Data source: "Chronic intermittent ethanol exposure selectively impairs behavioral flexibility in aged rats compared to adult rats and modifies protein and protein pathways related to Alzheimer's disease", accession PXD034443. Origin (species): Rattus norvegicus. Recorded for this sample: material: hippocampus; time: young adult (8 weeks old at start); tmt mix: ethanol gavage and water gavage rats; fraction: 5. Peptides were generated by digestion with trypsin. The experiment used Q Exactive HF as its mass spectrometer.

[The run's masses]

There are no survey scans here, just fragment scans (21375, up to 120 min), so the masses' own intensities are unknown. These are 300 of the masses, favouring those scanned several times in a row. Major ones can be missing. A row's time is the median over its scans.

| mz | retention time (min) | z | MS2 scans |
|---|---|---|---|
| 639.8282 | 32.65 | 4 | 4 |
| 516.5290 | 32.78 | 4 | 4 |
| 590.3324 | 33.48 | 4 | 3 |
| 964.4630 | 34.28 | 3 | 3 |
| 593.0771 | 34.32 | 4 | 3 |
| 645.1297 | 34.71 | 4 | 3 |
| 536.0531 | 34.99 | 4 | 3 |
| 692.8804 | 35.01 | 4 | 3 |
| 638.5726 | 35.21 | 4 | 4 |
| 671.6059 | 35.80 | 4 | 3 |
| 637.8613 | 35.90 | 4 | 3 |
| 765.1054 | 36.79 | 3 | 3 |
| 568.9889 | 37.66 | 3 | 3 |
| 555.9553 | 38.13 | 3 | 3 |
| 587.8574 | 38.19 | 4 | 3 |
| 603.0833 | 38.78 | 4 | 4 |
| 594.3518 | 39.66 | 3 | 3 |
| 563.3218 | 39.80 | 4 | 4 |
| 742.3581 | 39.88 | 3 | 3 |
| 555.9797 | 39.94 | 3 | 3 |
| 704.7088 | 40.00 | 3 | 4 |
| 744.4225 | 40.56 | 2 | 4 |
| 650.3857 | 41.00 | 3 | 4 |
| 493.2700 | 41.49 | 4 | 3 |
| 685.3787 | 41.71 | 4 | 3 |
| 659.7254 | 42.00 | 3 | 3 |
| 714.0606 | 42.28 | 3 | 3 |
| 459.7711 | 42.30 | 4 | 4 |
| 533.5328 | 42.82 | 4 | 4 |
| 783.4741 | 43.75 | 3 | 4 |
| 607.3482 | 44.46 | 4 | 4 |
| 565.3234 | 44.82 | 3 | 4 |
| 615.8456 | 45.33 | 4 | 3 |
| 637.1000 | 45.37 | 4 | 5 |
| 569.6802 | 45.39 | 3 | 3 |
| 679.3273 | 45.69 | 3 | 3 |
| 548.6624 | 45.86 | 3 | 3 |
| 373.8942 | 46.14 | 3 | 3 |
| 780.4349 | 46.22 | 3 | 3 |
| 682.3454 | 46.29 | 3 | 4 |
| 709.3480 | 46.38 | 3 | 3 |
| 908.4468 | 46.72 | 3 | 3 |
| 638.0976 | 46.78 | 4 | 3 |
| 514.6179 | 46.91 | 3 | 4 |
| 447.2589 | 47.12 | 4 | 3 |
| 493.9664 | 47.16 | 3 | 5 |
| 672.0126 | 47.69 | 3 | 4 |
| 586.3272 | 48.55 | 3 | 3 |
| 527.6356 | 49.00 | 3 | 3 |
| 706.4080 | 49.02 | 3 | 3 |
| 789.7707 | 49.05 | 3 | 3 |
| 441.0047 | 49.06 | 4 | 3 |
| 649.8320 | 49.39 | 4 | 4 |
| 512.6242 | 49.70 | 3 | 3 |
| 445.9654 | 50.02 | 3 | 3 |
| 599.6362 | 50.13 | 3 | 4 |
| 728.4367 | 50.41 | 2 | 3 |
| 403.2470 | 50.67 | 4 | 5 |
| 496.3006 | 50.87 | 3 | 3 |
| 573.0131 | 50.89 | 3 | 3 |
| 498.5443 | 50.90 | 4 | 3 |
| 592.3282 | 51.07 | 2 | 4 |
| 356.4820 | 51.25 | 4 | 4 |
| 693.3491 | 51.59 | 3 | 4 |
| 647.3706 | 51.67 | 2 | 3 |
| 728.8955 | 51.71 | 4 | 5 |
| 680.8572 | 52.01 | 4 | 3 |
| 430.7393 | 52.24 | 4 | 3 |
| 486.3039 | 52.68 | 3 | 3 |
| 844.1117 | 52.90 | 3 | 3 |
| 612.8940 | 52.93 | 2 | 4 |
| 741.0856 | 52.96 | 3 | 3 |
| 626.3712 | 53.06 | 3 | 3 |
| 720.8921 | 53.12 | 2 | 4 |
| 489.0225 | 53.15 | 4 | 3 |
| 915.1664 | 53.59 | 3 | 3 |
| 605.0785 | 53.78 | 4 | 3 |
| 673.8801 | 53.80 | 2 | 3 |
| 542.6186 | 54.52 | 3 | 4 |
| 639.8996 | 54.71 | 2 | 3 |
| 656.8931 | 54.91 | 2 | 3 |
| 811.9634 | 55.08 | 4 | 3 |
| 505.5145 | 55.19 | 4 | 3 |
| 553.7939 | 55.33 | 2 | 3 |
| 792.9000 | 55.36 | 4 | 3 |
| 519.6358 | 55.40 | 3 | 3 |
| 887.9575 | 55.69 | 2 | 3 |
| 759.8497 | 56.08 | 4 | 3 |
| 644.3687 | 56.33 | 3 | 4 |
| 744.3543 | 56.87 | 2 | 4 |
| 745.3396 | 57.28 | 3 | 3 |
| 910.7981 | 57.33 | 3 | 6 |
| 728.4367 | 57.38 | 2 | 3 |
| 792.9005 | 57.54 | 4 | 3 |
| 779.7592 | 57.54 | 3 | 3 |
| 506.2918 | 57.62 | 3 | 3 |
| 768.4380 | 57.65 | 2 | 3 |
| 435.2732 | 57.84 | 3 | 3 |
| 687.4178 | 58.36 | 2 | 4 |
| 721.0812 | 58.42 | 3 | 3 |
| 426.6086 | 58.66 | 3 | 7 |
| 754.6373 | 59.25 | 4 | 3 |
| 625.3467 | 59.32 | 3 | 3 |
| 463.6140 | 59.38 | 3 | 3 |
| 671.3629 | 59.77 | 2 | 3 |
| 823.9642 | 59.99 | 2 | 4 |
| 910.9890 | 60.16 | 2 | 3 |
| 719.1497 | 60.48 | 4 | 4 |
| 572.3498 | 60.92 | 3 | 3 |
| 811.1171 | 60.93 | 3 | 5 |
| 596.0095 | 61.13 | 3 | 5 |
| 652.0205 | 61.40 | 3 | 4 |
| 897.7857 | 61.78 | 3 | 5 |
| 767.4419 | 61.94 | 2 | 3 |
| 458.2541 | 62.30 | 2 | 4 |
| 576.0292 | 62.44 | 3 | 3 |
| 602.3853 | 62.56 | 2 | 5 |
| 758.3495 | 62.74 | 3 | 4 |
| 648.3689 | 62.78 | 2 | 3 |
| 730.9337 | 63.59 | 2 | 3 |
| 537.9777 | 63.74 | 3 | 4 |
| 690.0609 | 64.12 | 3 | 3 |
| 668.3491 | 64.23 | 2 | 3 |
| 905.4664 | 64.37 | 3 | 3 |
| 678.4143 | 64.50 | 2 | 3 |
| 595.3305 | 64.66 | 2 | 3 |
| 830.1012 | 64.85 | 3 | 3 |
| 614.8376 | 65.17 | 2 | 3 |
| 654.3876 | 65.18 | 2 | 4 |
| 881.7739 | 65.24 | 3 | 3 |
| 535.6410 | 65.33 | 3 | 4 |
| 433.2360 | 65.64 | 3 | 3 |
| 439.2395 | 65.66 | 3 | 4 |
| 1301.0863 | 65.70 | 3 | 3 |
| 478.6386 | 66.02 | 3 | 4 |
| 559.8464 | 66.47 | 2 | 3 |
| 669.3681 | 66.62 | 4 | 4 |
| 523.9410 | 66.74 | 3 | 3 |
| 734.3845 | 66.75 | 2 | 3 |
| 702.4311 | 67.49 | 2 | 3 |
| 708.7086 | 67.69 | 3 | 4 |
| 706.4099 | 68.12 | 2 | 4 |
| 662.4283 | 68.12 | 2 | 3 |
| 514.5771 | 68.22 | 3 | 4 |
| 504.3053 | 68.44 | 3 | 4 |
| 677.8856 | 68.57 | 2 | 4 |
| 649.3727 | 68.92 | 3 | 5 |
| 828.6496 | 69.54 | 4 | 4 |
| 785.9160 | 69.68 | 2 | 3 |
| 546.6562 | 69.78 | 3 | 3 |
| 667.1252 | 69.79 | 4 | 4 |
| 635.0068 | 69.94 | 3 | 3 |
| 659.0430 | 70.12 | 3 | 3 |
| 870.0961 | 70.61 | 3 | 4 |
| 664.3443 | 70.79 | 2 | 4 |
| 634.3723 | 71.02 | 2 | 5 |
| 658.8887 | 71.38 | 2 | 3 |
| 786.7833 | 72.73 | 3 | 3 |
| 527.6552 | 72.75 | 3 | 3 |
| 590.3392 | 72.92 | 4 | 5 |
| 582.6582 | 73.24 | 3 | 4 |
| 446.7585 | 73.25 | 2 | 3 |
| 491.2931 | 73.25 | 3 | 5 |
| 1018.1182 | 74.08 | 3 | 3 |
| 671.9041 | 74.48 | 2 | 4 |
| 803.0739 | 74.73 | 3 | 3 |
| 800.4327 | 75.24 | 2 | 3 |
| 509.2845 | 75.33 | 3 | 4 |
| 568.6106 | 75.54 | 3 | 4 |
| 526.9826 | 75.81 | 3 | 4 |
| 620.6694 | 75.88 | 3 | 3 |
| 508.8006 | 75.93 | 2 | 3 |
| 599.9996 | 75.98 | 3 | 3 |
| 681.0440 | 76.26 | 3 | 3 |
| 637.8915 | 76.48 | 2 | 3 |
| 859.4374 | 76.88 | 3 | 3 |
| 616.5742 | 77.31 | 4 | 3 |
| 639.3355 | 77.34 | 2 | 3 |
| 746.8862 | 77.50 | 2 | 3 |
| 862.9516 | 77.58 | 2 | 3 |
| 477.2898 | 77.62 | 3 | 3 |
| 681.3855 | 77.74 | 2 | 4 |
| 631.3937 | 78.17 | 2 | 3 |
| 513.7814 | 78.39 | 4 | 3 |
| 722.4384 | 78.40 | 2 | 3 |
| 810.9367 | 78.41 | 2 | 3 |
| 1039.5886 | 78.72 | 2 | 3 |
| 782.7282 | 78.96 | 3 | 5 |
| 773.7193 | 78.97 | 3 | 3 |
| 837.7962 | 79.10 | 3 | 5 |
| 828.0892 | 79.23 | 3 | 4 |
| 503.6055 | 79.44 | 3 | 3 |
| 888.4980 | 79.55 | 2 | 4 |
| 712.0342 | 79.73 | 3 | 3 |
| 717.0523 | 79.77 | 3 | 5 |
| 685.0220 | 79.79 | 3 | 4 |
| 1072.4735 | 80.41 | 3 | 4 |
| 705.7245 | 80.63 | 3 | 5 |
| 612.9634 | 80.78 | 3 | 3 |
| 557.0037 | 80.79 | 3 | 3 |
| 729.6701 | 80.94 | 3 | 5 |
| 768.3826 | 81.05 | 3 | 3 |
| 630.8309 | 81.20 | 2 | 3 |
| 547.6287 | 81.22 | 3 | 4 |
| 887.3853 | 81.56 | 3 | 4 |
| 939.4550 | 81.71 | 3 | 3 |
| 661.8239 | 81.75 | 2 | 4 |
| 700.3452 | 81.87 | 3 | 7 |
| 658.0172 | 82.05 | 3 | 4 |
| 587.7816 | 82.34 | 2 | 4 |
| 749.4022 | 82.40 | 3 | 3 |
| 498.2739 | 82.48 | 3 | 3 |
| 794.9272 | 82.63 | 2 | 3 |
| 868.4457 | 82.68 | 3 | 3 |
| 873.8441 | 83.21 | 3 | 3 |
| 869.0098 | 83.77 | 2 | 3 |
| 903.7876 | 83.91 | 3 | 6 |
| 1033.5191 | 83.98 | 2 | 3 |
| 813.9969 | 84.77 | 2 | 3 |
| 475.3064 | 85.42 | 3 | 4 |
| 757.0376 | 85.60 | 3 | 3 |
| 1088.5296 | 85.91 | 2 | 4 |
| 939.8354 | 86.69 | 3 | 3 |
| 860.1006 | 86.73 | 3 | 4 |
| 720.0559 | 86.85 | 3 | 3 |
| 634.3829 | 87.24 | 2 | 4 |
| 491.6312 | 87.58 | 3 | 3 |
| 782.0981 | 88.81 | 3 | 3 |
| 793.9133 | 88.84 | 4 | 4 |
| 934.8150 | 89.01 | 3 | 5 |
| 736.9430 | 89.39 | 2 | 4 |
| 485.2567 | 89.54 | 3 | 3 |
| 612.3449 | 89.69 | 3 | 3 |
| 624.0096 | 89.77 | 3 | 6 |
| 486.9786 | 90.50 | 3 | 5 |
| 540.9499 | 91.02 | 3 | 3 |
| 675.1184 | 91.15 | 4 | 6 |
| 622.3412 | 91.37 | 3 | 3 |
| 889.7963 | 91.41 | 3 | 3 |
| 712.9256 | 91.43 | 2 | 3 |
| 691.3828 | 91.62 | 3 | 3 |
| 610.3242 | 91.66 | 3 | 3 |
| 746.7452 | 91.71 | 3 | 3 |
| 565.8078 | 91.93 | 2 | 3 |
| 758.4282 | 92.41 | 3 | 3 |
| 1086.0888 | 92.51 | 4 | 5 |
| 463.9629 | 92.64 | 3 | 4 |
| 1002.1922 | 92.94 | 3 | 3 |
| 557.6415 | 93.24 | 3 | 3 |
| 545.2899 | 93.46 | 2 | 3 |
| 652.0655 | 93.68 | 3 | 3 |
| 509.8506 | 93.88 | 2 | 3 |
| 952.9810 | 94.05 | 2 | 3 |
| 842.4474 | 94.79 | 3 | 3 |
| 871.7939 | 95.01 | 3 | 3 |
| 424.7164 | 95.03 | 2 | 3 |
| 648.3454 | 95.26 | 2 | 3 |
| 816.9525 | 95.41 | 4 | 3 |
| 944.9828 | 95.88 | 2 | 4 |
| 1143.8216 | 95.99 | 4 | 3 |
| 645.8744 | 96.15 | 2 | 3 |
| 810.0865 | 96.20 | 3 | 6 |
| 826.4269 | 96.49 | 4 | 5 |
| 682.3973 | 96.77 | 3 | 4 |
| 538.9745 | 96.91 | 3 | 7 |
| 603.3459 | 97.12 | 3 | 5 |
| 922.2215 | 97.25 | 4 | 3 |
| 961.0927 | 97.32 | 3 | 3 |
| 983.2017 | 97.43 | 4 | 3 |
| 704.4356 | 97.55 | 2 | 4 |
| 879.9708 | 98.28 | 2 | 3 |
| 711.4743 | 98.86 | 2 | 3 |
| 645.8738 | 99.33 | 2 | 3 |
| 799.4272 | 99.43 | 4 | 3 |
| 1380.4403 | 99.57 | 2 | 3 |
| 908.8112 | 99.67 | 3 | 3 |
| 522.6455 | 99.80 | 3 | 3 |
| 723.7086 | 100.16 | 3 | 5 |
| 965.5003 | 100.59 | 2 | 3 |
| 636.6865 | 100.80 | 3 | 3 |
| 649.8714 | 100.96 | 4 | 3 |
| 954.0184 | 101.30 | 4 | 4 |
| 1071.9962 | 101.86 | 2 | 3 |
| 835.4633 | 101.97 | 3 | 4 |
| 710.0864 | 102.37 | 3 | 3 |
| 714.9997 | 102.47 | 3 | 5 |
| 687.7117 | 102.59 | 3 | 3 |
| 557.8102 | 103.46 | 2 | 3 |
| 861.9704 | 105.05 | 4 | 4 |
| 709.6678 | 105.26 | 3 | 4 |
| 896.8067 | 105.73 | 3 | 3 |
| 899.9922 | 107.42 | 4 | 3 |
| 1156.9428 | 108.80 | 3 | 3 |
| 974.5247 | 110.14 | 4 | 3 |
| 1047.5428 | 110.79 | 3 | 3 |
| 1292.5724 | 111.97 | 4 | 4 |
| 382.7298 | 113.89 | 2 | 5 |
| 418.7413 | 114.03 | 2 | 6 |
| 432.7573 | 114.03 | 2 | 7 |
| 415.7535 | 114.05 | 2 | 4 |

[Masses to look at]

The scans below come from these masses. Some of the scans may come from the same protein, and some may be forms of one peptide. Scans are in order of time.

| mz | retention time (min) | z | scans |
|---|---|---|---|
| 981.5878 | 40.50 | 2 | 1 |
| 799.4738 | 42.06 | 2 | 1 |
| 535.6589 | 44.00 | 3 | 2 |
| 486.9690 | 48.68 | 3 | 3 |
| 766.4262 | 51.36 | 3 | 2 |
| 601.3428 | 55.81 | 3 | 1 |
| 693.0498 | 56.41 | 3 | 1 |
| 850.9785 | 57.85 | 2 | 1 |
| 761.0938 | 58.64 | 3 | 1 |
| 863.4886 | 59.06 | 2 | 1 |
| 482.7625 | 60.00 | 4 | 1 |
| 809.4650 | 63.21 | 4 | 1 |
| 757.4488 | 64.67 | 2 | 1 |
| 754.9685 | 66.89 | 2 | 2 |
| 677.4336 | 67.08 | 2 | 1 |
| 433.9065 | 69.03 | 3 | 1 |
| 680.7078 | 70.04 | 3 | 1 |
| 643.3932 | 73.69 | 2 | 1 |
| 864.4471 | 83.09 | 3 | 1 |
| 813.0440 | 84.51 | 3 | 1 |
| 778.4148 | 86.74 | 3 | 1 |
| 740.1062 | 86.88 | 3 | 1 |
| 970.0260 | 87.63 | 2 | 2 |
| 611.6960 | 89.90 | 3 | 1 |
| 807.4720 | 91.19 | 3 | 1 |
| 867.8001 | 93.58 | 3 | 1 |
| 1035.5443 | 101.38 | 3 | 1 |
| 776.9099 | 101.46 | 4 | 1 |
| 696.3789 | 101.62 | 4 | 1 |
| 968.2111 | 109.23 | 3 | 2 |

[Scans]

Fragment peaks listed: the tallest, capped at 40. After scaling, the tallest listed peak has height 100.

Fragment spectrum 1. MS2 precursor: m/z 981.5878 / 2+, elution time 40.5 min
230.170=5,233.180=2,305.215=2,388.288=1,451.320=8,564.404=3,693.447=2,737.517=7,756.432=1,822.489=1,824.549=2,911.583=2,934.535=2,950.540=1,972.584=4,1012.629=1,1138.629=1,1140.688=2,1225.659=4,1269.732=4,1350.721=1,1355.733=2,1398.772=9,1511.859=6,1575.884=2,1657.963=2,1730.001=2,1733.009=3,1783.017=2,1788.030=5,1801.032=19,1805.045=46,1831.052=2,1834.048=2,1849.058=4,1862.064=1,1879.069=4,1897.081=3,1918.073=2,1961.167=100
Best match: (tmtpro)-K(tmtpro)SSTQEEIK(tmtpro)
Estimated confidence: 0.99
From: a variant or close relative of Cofilin-1 (Cfl1, P45592)
Peak annotations:
y1	451.320
y2	564.404
y3	693.447
y4	822.489
y5	950.540
y7	1138.629
y8	1225.659
b1	737.517
b2	824.549
b3	911.583
b4	1012.629
b5	1140.688
b6	1269.732
b7	1398.772
b8	1511.859
b8^2+	756.432
parent-H2O^2+	972.584
intact tag	305.215

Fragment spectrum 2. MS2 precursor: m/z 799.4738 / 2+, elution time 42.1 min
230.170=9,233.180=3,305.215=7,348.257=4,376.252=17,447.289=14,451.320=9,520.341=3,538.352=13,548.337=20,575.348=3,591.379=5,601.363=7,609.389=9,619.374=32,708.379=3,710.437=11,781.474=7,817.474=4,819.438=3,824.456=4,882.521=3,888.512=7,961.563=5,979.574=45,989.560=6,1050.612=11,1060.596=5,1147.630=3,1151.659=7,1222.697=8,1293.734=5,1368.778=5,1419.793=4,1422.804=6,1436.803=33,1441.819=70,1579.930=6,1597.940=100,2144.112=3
Best match: (tmtpro)-AATAPTATASK(tmtpro)
Estimated confidence: 0.99
From: Protein piccolo (Pclo, Q9JKS6)
Peak annotations:
y1	451.320
y2	538.352
y3	609.389
y4	710.437
y5	781.474
y6	882.521
y7	979.574
y8	1050.612
y9	1151.659
y10	1222.697
b1	376.252
b2	447.289
b3	548.337
b4	619.374
b6	817.474
b7	888.512
b8	989.560
b9	1060.596
b10	1147.630
y3-H2O	591.379
y7-H2O	961.563
b4-H2O	601.363
a1	348.257
a3	520.341
parent	1597.940
intact tag	305.215

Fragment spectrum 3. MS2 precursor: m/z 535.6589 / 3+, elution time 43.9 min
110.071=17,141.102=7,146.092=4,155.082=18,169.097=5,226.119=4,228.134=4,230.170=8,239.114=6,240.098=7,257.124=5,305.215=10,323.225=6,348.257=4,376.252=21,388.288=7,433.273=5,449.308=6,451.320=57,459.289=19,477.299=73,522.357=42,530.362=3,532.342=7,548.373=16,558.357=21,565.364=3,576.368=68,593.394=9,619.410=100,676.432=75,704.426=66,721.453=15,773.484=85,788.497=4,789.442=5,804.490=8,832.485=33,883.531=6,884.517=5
Best match: (tmtpro)-ATVQQPGPAK(tmtpro)
Estimated confidence: 0.99
From: Protein piccolo (Pclo, Q9JKS6)
Peak annotations:
y1	451.320
y2	522.357
y3	619.410
y4	676.432
y5	773.484
b1	376.252
b2	477.299
b3	576.368
b4	704.426
b5	832.485
y6-NH3	884.517
b2-H2O	459.289
b3-H2O	558.357
a1	348.257
a2	449.308
a3	548.373
a5	804.490
internal-PA-CO	141.102
internal-PG	155.082
internal-PA	169.097
internal-QP	226.119
internal-VQ	228.134
internal-QQ	257.124
intact tag	305.215

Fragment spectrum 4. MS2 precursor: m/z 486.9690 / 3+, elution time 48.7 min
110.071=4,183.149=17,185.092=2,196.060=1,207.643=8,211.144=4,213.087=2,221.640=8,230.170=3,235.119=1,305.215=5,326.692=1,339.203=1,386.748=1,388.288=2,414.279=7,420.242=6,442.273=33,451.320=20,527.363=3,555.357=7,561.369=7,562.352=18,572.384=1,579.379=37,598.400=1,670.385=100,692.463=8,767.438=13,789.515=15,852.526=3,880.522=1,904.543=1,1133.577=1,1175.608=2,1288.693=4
Best match: (tmtpro)-HIDPIQK(tmtpro)
Estimated confidence: 0.99
From: Protein piccolo (Pclo, Q9JKS6)
Peak annotations:
y1	451.320
y2	579.379
y3	692.463
y4	789.515
y5	904.543
b1	442.273
b1^2+	221.640
b2	555.357
b3	670.385
b4	767.438
b5	880.522
y2-H2O	561.369
y2-NH3	562.352
y4-NH3^2+	386.748
b3-H2O^2+	326.692
a1	414.279
a2	527.363
a5	852.526
internal-PI-CO	183.149
internal-DP-CO	185.092
internal-PI	211.144
internal-DP	213.087
internal-PIQ	339.203
imm(H)	110.071
intact tag	305.215

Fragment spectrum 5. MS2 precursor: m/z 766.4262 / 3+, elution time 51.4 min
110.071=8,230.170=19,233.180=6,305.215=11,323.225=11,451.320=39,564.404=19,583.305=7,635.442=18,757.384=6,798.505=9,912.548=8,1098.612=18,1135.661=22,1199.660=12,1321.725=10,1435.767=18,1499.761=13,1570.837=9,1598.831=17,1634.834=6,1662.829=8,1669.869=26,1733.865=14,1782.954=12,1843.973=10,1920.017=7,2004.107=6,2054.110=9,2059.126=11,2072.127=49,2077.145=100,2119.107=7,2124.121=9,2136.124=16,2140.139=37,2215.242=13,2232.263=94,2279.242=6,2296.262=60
Best match: (tmtpro)-M(ox)K(tmtpro)AEDGENYAIK(tmtpro)
Estimated confidence: 0.99
From: Tubulin-specific chaperone A (Tbca, Q6PEC1)
Peak annotations:
y1	451.320
y2	564.404
y3	635.442
y4	798.505
y5	912.548
y7	1098.612
b5	1199.660
b8	1499.761
b9	1662.829
b10	1733.865
b5-CH4SO	1135.661
b7-CH4SO	1321.725
b8-CH4SO	1435.767
b9-CH4SO	1598.831
b10-CH4SO	1669.869
b11-CH4SO	1782.954
a9	1634.834
intact tag	305.215

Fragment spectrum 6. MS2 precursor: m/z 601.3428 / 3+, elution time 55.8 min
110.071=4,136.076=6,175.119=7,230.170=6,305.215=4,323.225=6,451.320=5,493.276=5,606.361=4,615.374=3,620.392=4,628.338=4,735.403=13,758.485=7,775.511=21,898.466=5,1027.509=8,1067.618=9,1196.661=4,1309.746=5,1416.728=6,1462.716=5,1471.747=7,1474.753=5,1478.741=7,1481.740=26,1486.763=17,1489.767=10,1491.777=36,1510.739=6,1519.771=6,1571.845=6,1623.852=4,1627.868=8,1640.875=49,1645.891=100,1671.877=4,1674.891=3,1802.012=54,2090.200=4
Best match: (tmtpro)-GMLEYEPAK(tmtpro)R
Estimated confidence: 0.99
From: Serine/threonine-protein kinase STK11 (Stk11, D4AE59)
Peak annotations:
y1	175.119
y4	775.511
y6	1067.618
y7	1196.661
y8	1309.746
b2	493.276
b3	606.361
b4	735.403
b5	898.466
b6	1027.509
y4-NH3	758.485
parent	1802.012
imm(Y)	136.076
intact tag	305.215

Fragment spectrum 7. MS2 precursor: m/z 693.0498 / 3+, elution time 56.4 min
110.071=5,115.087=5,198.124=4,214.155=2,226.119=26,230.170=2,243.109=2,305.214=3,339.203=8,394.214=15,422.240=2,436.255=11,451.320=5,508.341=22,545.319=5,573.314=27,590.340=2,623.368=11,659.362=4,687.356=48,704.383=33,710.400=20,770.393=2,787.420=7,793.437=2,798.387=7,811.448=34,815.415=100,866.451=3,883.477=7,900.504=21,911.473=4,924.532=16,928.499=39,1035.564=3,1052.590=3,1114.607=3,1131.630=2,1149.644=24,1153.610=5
Best match: (tmtpro)-MHNQIPQITSDGK(tmtpro)
Estimated confidence: 0.99
From: ATP-dependent RNA helicase DDX1 (Ddx1, Q641Y8)
Peak annotations:
y1	451.320
y2	508.341
y3	623.368
y4	710.400
y5	811.448
y6	924.532
y7	1052.590
y8	1149.644
b1	436.255
b2	573.314
b3	687.356
b4	815.415
b5	928.499
b7	1153.610
y5-H2O	793.437
y7-NH3	1035.564
y8-H2O	1131.630
b4-NH3	798.387
b5-NH3	911.473
a2	545.319
a3	659.362
a4	787.420
a5	900.504
internal-PQ-CO	198.124
internal-PQ	226.119
internal-NQ	243.109
internal-QIP	339.203
imm(H)	110.071
intact tag	305.214

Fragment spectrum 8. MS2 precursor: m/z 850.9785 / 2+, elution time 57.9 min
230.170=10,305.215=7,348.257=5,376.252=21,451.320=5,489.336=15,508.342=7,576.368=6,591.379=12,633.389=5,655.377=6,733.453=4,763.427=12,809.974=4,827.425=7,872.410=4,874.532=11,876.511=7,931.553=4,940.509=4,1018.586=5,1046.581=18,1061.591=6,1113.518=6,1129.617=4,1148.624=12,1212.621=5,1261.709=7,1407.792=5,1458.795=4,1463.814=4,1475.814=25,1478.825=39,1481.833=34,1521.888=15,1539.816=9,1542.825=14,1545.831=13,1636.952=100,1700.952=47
Best match: (tmtpro)-AISGQLGDM(ox)GK(tmtpro)
Estimated confidence: 0.99
From: Protein piccolo (Pclo, Q9JKS6)
Peak annotations:
y1	451.320
y2	508.342
y3	655.377
y5	827.425
y6	940.509
y9	1212.621
b1	376.252
b2	489.336
b3	576.368
b4	633.389
b6	874.532
b7	931.553
b8	1046.581
y3-CH4SO	591.379
y5-CH4SO	763.427
y6-CH4SO	876.511
y8-CH4SO	1061.591
y9-CH4SO	1148.624
y10-CH4SO	1261.709
b9-CH4SO	1129.617
a1	348.257
a8	1018.586
parent	1700.952
intact tag	305.215

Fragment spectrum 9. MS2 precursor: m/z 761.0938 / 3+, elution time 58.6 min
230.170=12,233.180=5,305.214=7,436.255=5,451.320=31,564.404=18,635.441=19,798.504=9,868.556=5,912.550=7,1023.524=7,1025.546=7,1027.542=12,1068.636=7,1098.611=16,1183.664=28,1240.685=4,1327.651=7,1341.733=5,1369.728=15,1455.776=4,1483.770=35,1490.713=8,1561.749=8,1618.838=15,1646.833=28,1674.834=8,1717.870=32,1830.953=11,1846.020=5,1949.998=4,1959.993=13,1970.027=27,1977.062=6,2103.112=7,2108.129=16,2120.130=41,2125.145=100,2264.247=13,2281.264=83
Against scan 5, this peptide measures about 16.00 Da lighter. Recurring here: scan 5's y1, y2, y3, y4, y5 and y7. Shifted by that mass: that scan's b5 to 1183.664, b8 to 1483.770, b9 to 1646.833, b10 to 1717.870.
Best match: (tmtpro)-MK(tmtpro)AEDGENYAIK(tmtpro)
Estimated confidence: 0.99
From: Tubulin-specific chaperone A (Tbca, Q6PEC1)
Peak annotations:
y1	451.320
y2	564.404
y3	635.441
y4	798.504
y5	912.550
y7	1098.611
y11	1846.020
b1	436.255
b2	868.556
b4	1068.636
b5	1183.664
b6	1240.685
b7	1369.728
b8	1483.770
b9	1646.833
b10	1717.870
b11	1830.953
a7	1341.733
a8	1455.776
a9	1618.838
parent	2281.264
intact tag	305.214

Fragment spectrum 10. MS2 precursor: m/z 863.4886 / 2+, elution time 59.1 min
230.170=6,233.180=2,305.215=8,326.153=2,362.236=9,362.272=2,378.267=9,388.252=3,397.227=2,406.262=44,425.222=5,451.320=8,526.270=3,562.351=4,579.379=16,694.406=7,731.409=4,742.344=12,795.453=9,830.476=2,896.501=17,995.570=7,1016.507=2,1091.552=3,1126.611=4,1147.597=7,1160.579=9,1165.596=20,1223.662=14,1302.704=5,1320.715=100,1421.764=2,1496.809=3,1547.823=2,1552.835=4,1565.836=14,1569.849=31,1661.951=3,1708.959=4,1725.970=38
Best match: (tmtpro)-TPPMVTTDQK(tmtpro)
Estimated confidence: 0.99
From: Protein piccolo (Pclo, Q9JKS6)
Peak annotations:
y1	451.320
y2	579.379
y3	694.406
y4	795.453
y5	896.501
y6	995.570
y7	1126.611
y8	1223.662
y9	1320.715
b1	406.262
b4	731.409
b5	830.476
b8	1147.597
y2-NH3	562.351
y9-H2O	1302.704
a1	378.267
parent	1725.970
internal-PPM	326.153
internal-PPMV	425.222
internal-PPMVT	526.270
intact tag	305.215

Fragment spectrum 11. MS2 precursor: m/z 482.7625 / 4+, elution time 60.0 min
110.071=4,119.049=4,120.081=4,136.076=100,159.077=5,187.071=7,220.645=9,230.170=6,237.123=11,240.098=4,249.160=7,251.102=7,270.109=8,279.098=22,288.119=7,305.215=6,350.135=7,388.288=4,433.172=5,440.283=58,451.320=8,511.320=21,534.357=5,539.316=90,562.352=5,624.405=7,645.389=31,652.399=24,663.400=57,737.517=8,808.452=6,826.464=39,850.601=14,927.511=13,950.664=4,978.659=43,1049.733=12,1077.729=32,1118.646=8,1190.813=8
Best match: (tmtpro)-YALYDATYET(-h2o)K(tmtpro)
Estimated confidence: 0.80
Lower-ranked matches: (tmtpro)-YALYDATYE(-h2o)TK(tmtpro), probability 0.05
Localization is not certain.
From: Cofilin-1 (Cfl1, P45592)
Peak annotations (first sequence):
y1	451.320
y2	534.357
y3	663.400
y4	826.464
y5	927.511
b2	539.316
b3	652.399
y3-H2O	645.389
y4-H2O	808.452
a1	440.283
a2	511.320
a3	624.405
internal-DA-CO	159.077
internal-DA	187.071
internal-YD-CO	251.102
internal-DAT-H2O	270.109
internal-YD	279.098
internal-DAT	288.119
internal-YDA	350.135
imm(Y)	136.076
intact tag	305.215

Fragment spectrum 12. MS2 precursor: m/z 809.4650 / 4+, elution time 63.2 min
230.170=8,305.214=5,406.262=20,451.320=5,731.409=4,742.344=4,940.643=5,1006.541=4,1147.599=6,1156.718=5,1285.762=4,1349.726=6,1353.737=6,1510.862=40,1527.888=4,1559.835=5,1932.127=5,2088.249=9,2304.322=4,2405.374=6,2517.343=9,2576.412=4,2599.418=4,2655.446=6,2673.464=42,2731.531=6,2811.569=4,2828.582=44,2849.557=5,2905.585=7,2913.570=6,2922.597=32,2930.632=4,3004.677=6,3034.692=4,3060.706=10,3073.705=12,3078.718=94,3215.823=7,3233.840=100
Relative to scan 10, this peptide measures about 1508.87 Da heavier. Shared peaks include that scan's b1, b4, b8 and y1. Moved by the same mass: that scan's y2 to 2088.249 (y10 here), y4 to 2304.322 (y12 here), y5 to 2405.374 (y13 here).
Best match: (tmtpro)-TPPMVTTDQK(tmtpro)LEESEGK(tmtpro)K(tmtpro)
Estimated confidence: 0.99
From: Protein piccolo (Pclo, Q9JKS6)
Peak annotations:
y1	451.320
y3	940.643
y5	1156.718
y6	1285.762
y8	1527.888
y10	2088.249
y12	2304.322
y13	2405.374
b1	406.262
b4	731.409
b8	1147.599
y8-NH3	1510.862
y17-H2O	2811.569
intact tag	305.214

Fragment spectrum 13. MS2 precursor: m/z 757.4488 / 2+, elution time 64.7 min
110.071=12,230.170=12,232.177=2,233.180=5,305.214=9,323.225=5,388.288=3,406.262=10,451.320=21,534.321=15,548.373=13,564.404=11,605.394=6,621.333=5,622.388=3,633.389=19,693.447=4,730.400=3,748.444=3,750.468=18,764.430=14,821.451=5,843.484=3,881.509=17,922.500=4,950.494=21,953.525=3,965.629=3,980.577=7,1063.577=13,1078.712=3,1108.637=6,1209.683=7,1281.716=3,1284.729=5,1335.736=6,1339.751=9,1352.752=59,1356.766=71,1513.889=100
Best match: (tmtpro)-TQVMGEIK(tmtpro)
Estimated confidence: 0.99
From: Protein piccolo (Pclo, Q9JKS6)
Peak annotations:
y1	451.320
y2	564.404
y3	693.447
y4	750.468
y5	881.509
y6	980.577
y7	1108.637
b1	406.262
b2	534.321
b3	633.389
b4	764.430
b5	821.451
b6	950.494
b7	1063.577
a3	605.394
a6	922.500
parent-H2O^2+	748.444
parent	1513.889
intact tag	305.214

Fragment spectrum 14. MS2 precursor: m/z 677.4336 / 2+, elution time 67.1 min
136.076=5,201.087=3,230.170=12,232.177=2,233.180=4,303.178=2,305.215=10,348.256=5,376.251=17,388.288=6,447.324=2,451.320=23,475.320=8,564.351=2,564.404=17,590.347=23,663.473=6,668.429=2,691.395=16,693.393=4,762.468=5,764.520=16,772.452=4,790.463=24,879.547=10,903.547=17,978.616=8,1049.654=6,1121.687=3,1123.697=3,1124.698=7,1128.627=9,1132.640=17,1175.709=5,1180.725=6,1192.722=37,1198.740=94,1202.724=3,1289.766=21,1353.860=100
Best match: (tmtpro)-AVDTVLK(tmtpro)
Estimated confidence: 0.99
From: Glycerophosphocholine cholinephosphodiesterase ENPP6 (Enpp6, B0BND0)
Peak annotations:
y1	451.320
y2	564.404
y3	663.473
y4	764.520
y5	879.547
y6	978.616
b1	376.251
b2	475.320
b3	590.347
b4	691.395
b5	790.463
b6	903.547
b5-H2O	772.452
a1	348.256
a2	447.324
a5	762.468
parent-H2O^2+	668.429
parent	1353.860
intact tag	305.215

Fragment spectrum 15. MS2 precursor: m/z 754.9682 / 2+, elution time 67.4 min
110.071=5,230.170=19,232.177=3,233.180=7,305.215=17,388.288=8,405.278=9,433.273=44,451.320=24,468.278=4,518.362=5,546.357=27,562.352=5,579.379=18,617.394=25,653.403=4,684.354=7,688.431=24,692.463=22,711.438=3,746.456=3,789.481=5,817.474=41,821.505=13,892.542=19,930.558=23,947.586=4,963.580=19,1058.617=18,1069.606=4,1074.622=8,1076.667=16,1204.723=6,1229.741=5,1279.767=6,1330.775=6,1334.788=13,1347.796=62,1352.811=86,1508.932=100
Best match: (tmtpro)-QLAAELQK(tmtpro)
Estimated confidence: 0.99
From: Protein piccolo (Pclo, Q9JKS6)
Peak annotations:
y1	451.320
y2	579.379
y3	692.463
y4	821.505
y5	892.542
y6	963.580
y7	1076.667
b1	433.273
b2	546.357
b3	617.394
b4	688.431
b5	817.474
b6	930.558
b7	1058.617
y2-NH3	562.352
a1	405.278
a2	518.362
a5	789.481
parent-NH3^2+	746.456
parent	1508.932
intact tag	305.215

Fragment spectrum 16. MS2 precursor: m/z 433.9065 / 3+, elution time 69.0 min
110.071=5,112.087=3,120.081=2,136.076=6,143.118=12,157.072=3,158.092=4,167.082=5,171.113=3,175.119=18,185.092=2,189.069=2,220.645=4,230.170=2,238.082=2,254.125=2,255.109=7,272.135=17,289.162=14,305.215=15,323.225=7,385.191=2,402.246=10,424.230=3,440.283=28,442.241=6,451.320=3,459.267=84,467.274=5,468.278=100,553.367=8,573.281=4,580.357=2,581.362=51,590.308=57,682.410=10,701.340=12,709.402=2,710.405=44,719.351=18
Best match: (tmtpro)-YLEMGINR
Estimated confidence: 0.99
From: Protein piccolo (Pclo, Q9JKS6)
Peak annotations:
y1	175.119
y2	289.162
y3	402.246
y4	459.267
y5	590.308
y6	719.351
b1	468.278
b2	581.362
b3	710.405
y1-NH3	158.092
y2-NH3	272.135
y4-NH3	442.241
y5-NH3	573.281
y6-H2O	701.340
a1	440.283
a2	553.367
a3	682.410
internal-GI-CO	143.118
internal-GI	171.113
internal-MG	189.069
imm(R-NH3)	112.087
imm(Y)	136.076
intact tag	305.215

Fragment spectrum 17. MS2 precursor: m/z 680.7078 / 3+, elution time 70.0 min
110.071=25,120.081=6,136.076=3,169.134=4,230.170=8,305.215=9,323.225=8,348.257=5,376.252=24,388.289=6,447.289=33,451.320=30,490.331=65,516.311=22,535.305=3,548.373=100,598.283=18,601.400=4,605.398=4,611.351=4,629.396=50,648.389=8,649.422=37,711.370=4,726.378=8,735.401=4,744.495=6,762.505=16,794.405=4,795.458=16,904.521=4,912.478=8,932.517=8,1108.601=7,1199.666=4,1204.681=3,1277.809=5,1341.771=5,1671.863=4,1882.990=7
Best match: (tmtpro)-TELFHPVSVDC(cam)K(tmtpro)
Estimated confidence: 0.99
From: DNA-directed RNA polymerase II subunit GRINL1A (Polr2m, Q91XQ4)
Peak annotations:
y1	451.320
y2	611.351
y3	726.378
y5	912.478
y7	1108.601
b2	535.305
b3	648.389
b4	795.458
b5	932.517
a5	904.521
imm(H)	110.071
imm(F)	120.081
intact tag	305.215

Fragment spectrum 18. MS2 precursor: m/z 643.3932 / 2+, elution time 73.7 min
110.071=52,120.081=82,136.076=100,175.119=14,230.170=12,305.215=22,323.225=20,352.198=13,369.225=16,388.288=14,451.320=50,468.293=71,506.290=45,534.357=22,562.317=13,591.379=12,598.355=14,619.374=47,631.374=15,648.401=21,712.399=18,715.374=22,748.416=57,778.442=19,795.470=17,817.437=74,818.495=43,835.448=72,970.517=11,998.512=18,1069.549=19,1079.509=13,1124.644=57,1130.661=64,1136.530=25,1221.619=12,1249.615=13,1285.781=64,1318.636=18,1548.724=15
Best match: (tmtpro)-VSVLDVPPR
Estimated confidence: 0.75
Lower-ranked matches: something unlisted, probability 0.25
From: Neurofascin (Nfasc, P97685), if the peptide is right
Peak annotations:
y1	175.119
y3	369.225
y4	468.293
y7	795.470
b5	818.495
y3-NH3	352.198
y7-NH3	778.442
parent	1285.781
intact tag	305.215

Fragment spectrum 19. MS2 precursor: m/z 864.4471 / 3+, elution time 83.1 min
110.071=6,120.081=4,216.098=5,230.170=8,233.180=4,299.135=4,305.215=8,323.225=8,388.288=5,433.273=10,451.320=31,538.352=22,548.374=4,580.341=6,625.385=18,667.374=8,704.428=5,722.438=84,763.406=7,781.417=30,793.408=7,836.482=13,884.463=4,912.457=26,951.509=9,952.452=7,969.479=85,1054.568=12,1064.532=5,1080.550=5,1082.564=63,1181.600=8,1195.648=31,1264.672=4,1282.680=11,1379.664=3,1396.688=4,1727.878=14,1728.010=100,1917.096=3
Best match: (tmtpro)-QFSNMGLLSQTEDNPSSK(tmtpro)
Estimated confidence: 0.99
From: Trinucleotide repeat containing adaptor 6B (Tnrc6b, A0A0G2K6R0)
Peak annotations:
y1	451.320
y2	538.352
y3	625.385
y4	722.438
y5	836.482
y6	951.509
y7	1080.550
y8	1181.600
y10	1396.688
b1	433.273
b2	580.341
b3	667.374
b4	781.417
b5	912.457
b6	969.479
b7	1082.564
b8	1195.648
b9	1282.680
y4-H2O	704.428
y10-NH3	1379.664
b4-H2O	763.406
b6-NH3	952.452
b9-H2O	1264.672
a5	884.463
a7	1054.568
internal-SQ	216.098
internal-NPS	299.135
imm(F)	120.081
intact tag	305.215

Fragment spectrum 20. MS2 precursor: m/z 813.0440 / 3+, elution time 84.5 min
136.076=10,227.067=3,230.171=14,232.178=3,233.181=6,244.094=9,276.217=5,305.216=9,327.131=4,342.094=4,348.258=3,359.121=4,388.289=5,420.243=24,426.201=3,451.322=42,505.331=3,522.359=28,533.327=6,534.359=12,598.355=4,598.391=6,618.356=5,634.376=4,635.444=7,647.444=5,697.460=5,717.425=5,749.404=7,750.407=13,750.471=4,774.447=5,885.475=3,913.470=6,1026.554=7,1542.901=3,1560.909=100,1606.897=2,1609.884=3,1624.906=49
Best match: DQGSYTC(cam)MASTELDQDLAK(tmtpro)
Estimated confidence: 0.90
From: Neurofascin (Nfasc, P97685)
Peak annotations:
y1	451.322
y2	522.359
y3	635.444
y4	750.471
b2	244.094
y2-NH3	505.331
b2-NH3	227.067
internal-DQD	359.121
imm(Y)	136.076
intact tag	305.216

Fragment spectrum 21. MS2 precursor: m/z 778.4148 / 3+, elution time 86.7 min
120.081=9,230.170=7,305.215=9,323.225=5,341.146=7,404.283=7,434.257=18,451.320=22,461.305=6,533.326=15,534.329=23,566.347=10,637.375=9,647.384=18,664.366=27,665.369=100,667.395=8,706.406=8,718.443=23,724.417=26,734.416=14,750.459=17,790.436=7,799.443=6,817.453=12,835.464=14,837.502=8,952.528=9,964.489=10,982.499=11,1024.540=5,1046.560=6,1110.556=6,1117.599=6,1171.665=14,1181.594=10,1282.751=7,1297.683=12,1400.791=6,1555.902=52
Best match: (tmtpro)-VGWSTM(ox)QASLDLGTDK(tmtpro)
Estimated confidence: 0.99
From: ATP-dependent RNA helicase DDX1 (Ddx1, Q641Y8)
Peak annotations:
y1	451.320
y2	566.347
y3	667.395
y4	724.417
y5	837.502
y6	952.528
b1	404.283
b2	461.305
b3	647.384
b4	734.416
b5	835.464
b6	982.499
b7	1110.556
b8	1181.594
y4-H2O	706.406
b5-H2O	817.453
b6-H2O	964.489
b7-CH4SO	1046.560
b8-CH4SO	1117.599
intact tag	305.215

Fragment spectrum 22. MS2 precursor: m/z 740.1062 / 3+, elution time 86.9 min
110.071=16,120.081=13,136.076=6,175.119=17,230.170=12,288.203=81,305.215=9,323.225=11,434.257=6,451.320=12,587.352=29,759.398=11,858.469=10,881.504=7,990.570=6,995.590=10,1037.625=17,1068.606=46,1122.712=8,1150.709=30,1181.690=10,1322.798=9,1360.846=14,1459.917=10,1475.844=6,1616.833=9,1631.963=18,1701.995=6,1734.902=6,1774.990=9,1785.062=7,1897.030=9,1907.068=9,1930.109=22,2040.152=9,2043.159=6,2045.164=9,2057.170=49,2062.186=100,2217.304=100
Best match: (tmtpro)-ENGK(tmtpro)LPLVGDAIDLR
Estimated confidence: 0.99
From: a variant or close relative of Protein piccolo (Pclo, Q9JKS6)
Peak annotations:
y1	175.119
y2	288.203
y5	587.352
y7	759.398
y8	858.469
y10	1068.606
y11	1181.690
y14	1785.062
b1	434.257
b4	1037.625
b5	1150.709
b7	1360.846
b8	1459.917
b10	1631.963
a5	1122.712
intact tag	305.215

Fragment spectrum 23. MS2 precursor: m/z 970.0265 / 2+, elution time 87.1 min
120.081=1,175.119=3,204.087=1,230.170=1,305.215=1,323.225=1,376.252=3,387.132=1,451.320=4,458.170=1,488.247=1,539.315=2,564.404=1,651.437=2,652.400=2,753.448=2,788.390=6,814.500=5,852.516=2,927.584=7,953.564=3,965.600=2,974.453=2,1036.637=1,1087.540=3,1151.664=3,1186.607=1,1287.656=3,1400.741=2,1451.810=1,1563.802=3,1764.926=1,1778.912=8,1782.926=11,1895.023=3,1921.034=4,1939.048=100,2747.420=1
Best match: (tmtpro)-AYLTVLADQATPTN(deam)R
Estimated confidence: 0.95
From: Neurofascin (Nfasc, P97685)
Peak annotations:
y1	175.119
y4	488.247
y7	788.390
y9	974.453
y10	1087.540
y11	1186.607
y12	1287.656
y13	1400.741
y14	1563.802
b1	376.252
b2	539.315
b3	652.400
b4	753.448
b5	852.516
b6	965.600
b7	1036.637
b8	1151.664
b11	1451.810
b14	1764.926
parent	1939.048
intact tag	305.215

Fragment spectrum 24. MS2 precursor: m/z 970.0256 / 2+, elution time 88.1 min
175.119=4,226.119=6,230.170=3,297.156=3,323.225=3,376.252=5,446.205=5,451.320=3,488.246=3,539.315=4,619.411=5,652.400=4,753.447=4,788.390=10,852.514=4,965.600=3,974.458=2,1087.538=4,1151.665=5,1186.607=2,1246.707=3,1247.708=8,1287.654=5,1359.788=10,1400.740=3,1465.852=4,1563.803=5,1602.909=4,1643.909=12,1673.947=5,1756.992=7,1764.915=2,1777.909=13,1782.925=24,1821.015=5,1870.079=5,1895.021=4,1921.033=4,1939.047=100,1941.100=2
Same precursor as scan 23. Recurring here: that scan's y4, y7, y9, y10, y11, y12, y13 and y14.
Best match: (tmtpro)-AYLTVLADQATPTN(deam)R
Estimated confidence: 0.95
From: Neurofascin (Nfasc, P97685)
Peak annotations:
y1	175.119
y4	488.246
y7	788.390
y9	974.458
y10	1087.538
y11	1186.607
y12	1287.654
y13	1400.740
y14	1563.803
b1	376.252
b2	539.315
b3	652.400
b4	753.447
b5	852.514
b6	965.600
b8	1151.665
parent	1939.047

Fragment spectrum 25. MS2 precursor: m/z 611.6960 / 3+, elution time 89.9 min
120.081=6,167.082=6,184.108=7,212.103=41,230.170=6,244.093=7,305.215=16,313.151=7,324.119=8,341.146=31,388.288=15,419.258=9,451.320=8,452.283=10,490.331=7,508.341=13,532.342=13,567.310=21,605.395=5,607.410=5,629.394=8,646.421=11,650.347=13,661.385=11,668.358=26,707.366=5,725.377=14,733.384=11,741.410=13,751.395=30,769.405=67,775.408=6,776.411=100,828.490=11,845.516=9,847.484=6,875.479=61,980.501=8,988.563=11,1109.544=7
Best match: no reliable match

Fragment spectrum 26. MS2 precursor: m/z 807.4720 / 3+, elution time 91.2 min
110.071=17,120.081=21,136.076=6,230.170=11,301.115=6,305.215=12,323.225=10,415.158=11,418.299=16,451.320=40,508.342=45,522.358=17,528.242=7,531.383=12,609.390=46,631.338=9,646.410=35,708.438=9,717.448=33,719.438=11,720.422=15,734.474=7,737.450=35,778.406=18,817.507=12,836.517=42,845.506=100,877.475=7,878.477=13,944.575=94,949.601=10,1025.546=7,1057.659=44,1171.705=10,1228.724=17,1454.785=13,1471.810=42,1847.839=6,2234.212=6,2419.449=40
Best match: (tmtpro)-IIDAQVINGNEIVQTGK(tmtpro)
Estimated confidence: 0.99
From: RAS protein activator like 2 (Rasal2, A0A8I6AI87)
Peak annotations:
y1	451.320
y2	508.342
y3	609.390
y4	737.450
y5	836.517
y6	949.601
b1	418.299
b2	531.383
b3	646.410
b4	717.448
b5	845.506
b6	944.575
b7	1057.659
b8	1171.705
b9	1228.724
b11	1471.810
y4-H2O	719.438
y4-NH3	720.422
b11-NH3	1454.785
a5	817.507
internal-GNE	301.115
internal-NGNE	415.158
intact tag	305.215

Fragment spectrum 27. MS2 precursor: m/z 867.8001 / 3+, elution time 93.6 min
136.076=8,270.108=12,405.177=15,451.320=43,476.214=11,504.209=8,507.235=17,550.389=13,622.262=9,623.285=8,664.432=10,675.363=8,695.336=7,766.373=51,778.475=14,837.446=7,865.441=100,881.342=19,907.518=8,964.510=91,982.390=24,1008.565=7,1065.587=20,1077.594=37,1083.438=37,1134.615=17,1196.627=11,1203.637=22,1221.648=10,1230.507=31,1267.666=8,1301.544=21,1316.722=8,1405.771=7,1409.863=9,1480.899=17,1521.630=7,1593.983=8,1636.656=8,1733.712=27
Best match: (tmtpro)-TEC(cam)AVVLGSLAMGTENNVK(tmtpro)
Estimated confidence: 0.99
From: Armadillo repeat-containing protein 8 (Armc8, F1M943)
Peak annotations:
y1	451.320
y2	550.389
y3	664.432
y4	778.475
y5	907.518
y6	1008.565
y7	1065.587
y8	1196.627
y9	1267.666
b3	695.336
b4	766.373
b5	865.441
b6	964.510
b7	1077.594
b8	1134.615
b9	1221.648
b11	1405.771
b9-H2O	1203.637
b10-H2O	1316.722
a5	837.446

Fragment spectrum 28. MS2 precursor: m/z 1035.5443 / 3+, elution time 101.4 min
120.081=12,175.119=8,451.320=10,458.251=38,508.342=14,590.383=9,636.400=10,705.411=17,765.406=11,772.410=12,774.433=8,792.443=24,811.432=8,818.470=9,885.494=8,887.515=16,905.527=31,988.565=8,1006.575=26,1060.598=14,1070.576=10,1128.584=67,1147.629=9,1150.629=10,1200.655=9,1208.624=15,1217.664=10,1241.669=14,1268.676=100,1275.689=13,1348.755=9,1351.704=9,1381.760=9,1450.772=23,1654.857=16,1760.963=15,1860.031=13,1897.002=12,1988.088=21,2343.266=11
Best match: (tmtpro)-SVVNSITGSSNVGDTLPTGQLSNIPWR with an M+1 precursor
Estimated confidence: 0.90
Peak annotations:
y1	175.119
y3	458.251
y6	772.410
y7	885.494
y9	1070.576
y11	1268.676
y12	1381.760
y15	1654.857
b3	590.383
b5-NH3	774.433
b6-NH3	887.515
b7-NH3	988.565

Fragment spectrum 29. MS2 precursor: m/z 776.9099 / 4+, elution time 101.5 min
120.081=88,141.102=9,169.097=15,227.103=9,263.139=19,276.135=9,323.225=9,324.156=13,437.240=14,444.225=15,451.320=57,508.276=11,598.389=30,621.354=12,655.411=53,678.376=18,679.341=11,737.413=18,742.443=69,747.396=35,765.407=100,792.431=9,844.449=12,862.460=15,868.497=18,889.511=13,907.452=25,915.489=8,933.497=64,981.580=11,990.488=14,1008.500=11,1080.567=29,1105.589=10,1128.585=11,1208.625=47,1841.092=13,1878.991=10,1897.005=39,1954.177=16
Best match: (tmtpro)-TSQGSPAFQPPEIANGLDTFSGFK(tmtpro)
Estimated confidence: 0.99
From: Serine/threonine-protein kinase STK11 (Stk11, D4AE59)
Peak annotations:
y1	451.320
y2	598.389
y3	655.411
y4	742.443
y5	889.511
y7	1105.589
y15	1897.005
b3	621.354
b4	678.376
b5	765.407
b6	862.460
b7	933.497
b8	1080.567
b9	1208.625
y15-H2O	1878.991
b5-H2O	747.396
b6-H2O	844.449
b7-H2O	915.489
a5	737.413
internal-PA-CO	141.102
internal-PA	169.097
internal-PE	227.103
internal-FQ	276.135
internal-PPE	324.156
internal-PPEI	437.240
internal-PAFQ	444.225
internal-PPEIA	508.276
imm(F)	120.081

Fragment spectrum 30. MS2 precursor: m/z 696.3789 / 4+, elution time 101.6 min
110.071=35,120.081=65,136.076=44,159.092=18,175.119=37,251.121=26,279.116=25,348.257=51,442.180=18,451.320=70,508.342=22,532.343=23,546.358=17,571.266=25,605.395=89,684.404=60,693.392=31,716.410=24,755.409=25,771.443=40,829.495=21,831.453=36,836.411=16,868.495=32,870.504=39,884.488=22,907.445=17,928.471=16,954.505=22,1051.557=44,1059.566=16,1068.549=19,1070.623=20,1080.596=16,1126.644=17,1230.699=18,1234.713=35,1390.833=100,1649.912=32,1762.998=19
Best match: not identified

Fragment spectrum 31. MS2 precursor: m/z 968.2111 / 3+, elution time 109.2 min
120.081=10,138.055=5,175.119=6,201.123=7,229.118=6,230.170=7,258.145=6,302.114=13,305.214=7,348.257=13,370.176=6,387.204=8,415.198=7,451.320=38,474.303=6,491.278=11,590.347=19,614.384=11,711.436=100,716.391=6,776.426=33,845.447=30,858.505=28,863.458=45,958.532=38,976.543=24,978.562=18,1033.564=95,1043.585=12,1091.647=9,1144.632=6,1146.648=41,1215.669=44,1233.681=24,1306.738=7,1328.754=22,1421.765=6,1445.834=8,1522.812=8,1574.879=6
Best match: (tmtpro)-ADVWSLGISLVELATGQFPYK(tmtpro)
Estimated confidence: 0.99
From: Dual specificity mitogen-activated protein kinase kinase 7 (Map2k7, Q4KSH7)
Peak annotations:
y1	451.320
y2	614.384
y3	711.436
y4	858.505
y6	1043.585
y7	1144.632
y8	1215.669
y9	1328.754
b2	491.278
b3	590.347
b4	776.426
b5	863.458
b6	976.543
b7	1033.564
b8	1146.648
b9	1233.681
b11	1445.834
b12	1574.879
b5-H2O	845.447
b6-H2O	958.532
a1	348.257
internal-SL	201.123
internal-VE	229.118
internal-SLG	258.145
internal-WSL	387.204
imm(F)	120.081
intact tag	305.214

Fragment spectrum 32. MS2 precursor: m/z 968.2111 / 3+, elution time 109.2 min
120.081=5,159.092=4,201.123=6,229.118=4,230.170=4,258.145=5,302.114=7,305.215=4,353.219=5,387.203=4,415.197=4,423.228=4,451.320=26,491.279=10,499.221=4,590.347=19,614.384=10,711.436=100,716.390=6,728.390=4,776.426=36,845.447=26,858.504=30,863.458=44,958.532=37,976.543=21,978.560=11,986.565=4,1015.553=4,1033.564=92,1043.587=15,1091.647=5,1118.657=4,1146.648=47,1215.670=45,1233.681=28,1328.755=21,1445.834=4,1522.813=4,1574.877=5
The same precursor as scan 31 and at about the same time. Recurring here: that scan's b12, y1, y2, y3, y4, y6, y8 and y9.
Best match: (tmtpro)-ADVWSLGISLVELATGQFPYK(tmtpro)
Estimated confidence: 0.99
From: Dual specificity mitogen-activated protein kinase kinase 7 (Map2k7, Q4KSH7)
Peak annotations:
y1	451.320
y2	614.384
y3	711.436
y4	858.504
y5	986.565
y6	1043.587
y8	1215.670
y9	1328.755
b2	491.279
b3	590.347
b4	776.426
b5	863.458
b6	976.543
b7	1033.564
b8	1146.648
b9	1233.681
b11	1445.834
b12	1574.877
b5-H2O	845.447
b6-H2O	958.532
b7-H2O	1015.553
a8	1118.657
internal-SL	201.123
internal-VE	229.118
internal-SLG	258.145
internal-WSL	387.203
imm(F)	120.081
imm(W)	159.092
intact tag	305.215

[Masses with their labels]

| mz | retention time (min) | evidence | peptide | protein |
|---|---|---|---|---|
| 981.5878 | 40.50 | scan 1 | (tmtpro)-K(tmtpro)SSTQEEIK(tmtpro) | a variant or close relative of Cfl1 |
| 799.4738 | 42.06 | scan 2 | (tmtpro)-AATAPTATASK(tmtpro) | Pclo |
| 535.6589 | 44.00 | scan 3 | (tmtpro)-ATVQQPGPAK(tmtpro) | Pclo |
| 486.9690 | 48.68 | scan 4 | (tmtpro)-HIDPIQK(tmtpro) | Pclo |
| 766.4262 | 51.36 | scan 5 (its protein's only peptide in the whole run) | (tmtpro)-M(ox)K(tmtpro)AEDGENYAIK(tmtpro) | Tbca (rests on one peptide) |
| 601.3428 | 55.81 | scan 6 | (tmtpro)-GMLEYEPAK(tmtpro)R | Stk11 |
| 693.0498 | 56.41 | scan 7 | (tmtpro)-MHNQIPQITSDGK(tmtpro) | Ddx1 |
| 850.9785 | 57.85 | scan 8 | (tmtpro)-AISGQLGDM(ox)GK(tmtpro) | Pclo |
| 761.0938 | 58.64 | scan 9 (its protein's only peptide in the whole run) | (tmtpro)-MK(tmtpro)AEDGENYAIK(tmtpro) | Tbca (rests on one peptide) |
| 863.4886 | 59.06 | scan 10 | (tmtpro)-TPPMVTTDQK(tmtpro) | Pclo |
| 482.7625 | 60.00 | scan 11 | (tmtpro)-YALYDATYET(-h2o)K(tmtpro) (site uncertain) | Cfl1 |
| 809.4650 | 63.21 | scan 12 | (tmtpro)-TPPMVTTDQK(tmtpro)LEESEGK(tmtpro)K(tmtpro) | Pclo |
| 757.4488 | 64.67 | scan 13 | (tmtpro)-TQVMGEIK(tmtpro) | Pclo |
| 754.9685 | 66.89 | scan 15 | (tmtpro)-QLAAELQK(tmtpro) | Pclo |
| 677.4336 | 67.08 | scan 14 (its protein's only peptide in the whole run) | (tmtpro)-AVDTVLK(tmtpro) | Enpp6 (rests on one peptide) |
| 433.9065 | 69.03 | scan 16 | (tmtpro)-YLEMGINR | Pclo |
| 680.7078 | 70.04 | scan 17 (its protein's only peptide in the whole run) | (tmtpro)-TELFHPVSVDC(cam)K(tmtpro) | Polr2m (rests on one peptide) |
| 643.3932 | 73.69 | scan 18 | (tmtpro)-VSVLDVPPR (uncertain) | Nfasc, if the peptide is right |
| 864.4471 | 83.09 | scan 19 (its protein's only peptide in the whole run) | (tmtpro)-QFSNMGLLSQTEDNPSSK(tmtpro) | Tnrc6b (rests on one peptide) |
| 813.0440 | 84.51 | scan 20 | DQGSYTC(cam)MASTELDQDLAK(tmtpro) | Nfasc |
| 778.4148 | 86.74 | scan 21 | (tmtpro)-VGWSTM(ox)QASLDLGTDK(tmtpro) | Ddx1 |
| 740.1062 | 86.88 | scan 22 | (tmtpro)-ENGK(tmtpro)LPLVGDAIDLR | a variant or close relative of Pclo |
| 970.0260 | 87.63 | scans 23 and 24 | (tmtpro)-AYLTVLADQATPTN(deam)R | Nfasc |
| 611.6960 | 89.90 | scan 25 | unknown | - |
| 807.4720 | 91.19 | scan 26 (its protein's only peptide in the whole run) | (tmtpro)-IIDAQVINGNEIVQTGK(tmtpro) | Rasal2 (rests on one peptide) |
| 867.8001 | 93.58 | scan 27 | (tmtpro)-TEC(cam)AVVLGSLAMGTENNVK(tmtpro) | Armc8 |
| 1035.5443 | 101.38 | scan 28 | (tmtpro)-SVVNSITGSSNVGDTLPTGQLSNIPWR with an M+1 precursor | - |
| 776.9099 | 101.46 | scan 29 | (tmtpro)-TSQGSPAFQPPEIANGLDTFSGFK(tmtpro) | Stk11 |
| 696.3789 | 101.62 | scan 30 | unknown | - |
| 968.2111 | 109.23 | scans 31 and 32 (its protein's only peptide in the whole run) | (tmtpro)-ADVWSLGISLVELATGQFPYK(tmtpro) | Map2k7 (rests on one peptide) |

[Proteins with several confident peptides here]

- Scans 1 and 11: 2 peptides of Cofilin-1 (Cfl1, P45592) or of its close relatives.
- Scans 2, 3, 4, 8, 10, 12, 13, 15, 16 and 22: 10 peptides of Protein piccolo (Pclo, Q9JKS6) or of its close relatives.
- Scans 6 and 29: 2 peptides of Serine/threonine-protein kinase STK11 (Stk11, D4AE59). These scans cover residues 212-235 and 288-297 of its 436 residues.
- Scans 7 and 21: 2 peptides of ATP-dependent RNA helicase DDX1 (Ddx1, Q641Y8). These scans cover residues 147-162 and 387-399 of its 740 residues.
- Scans 20, 23 and 24: 2 peptides of Neurofascin (Nfasc, P97685). These scans cover residues 586-619 of its 1240 residues. Scan 18 may belong here too.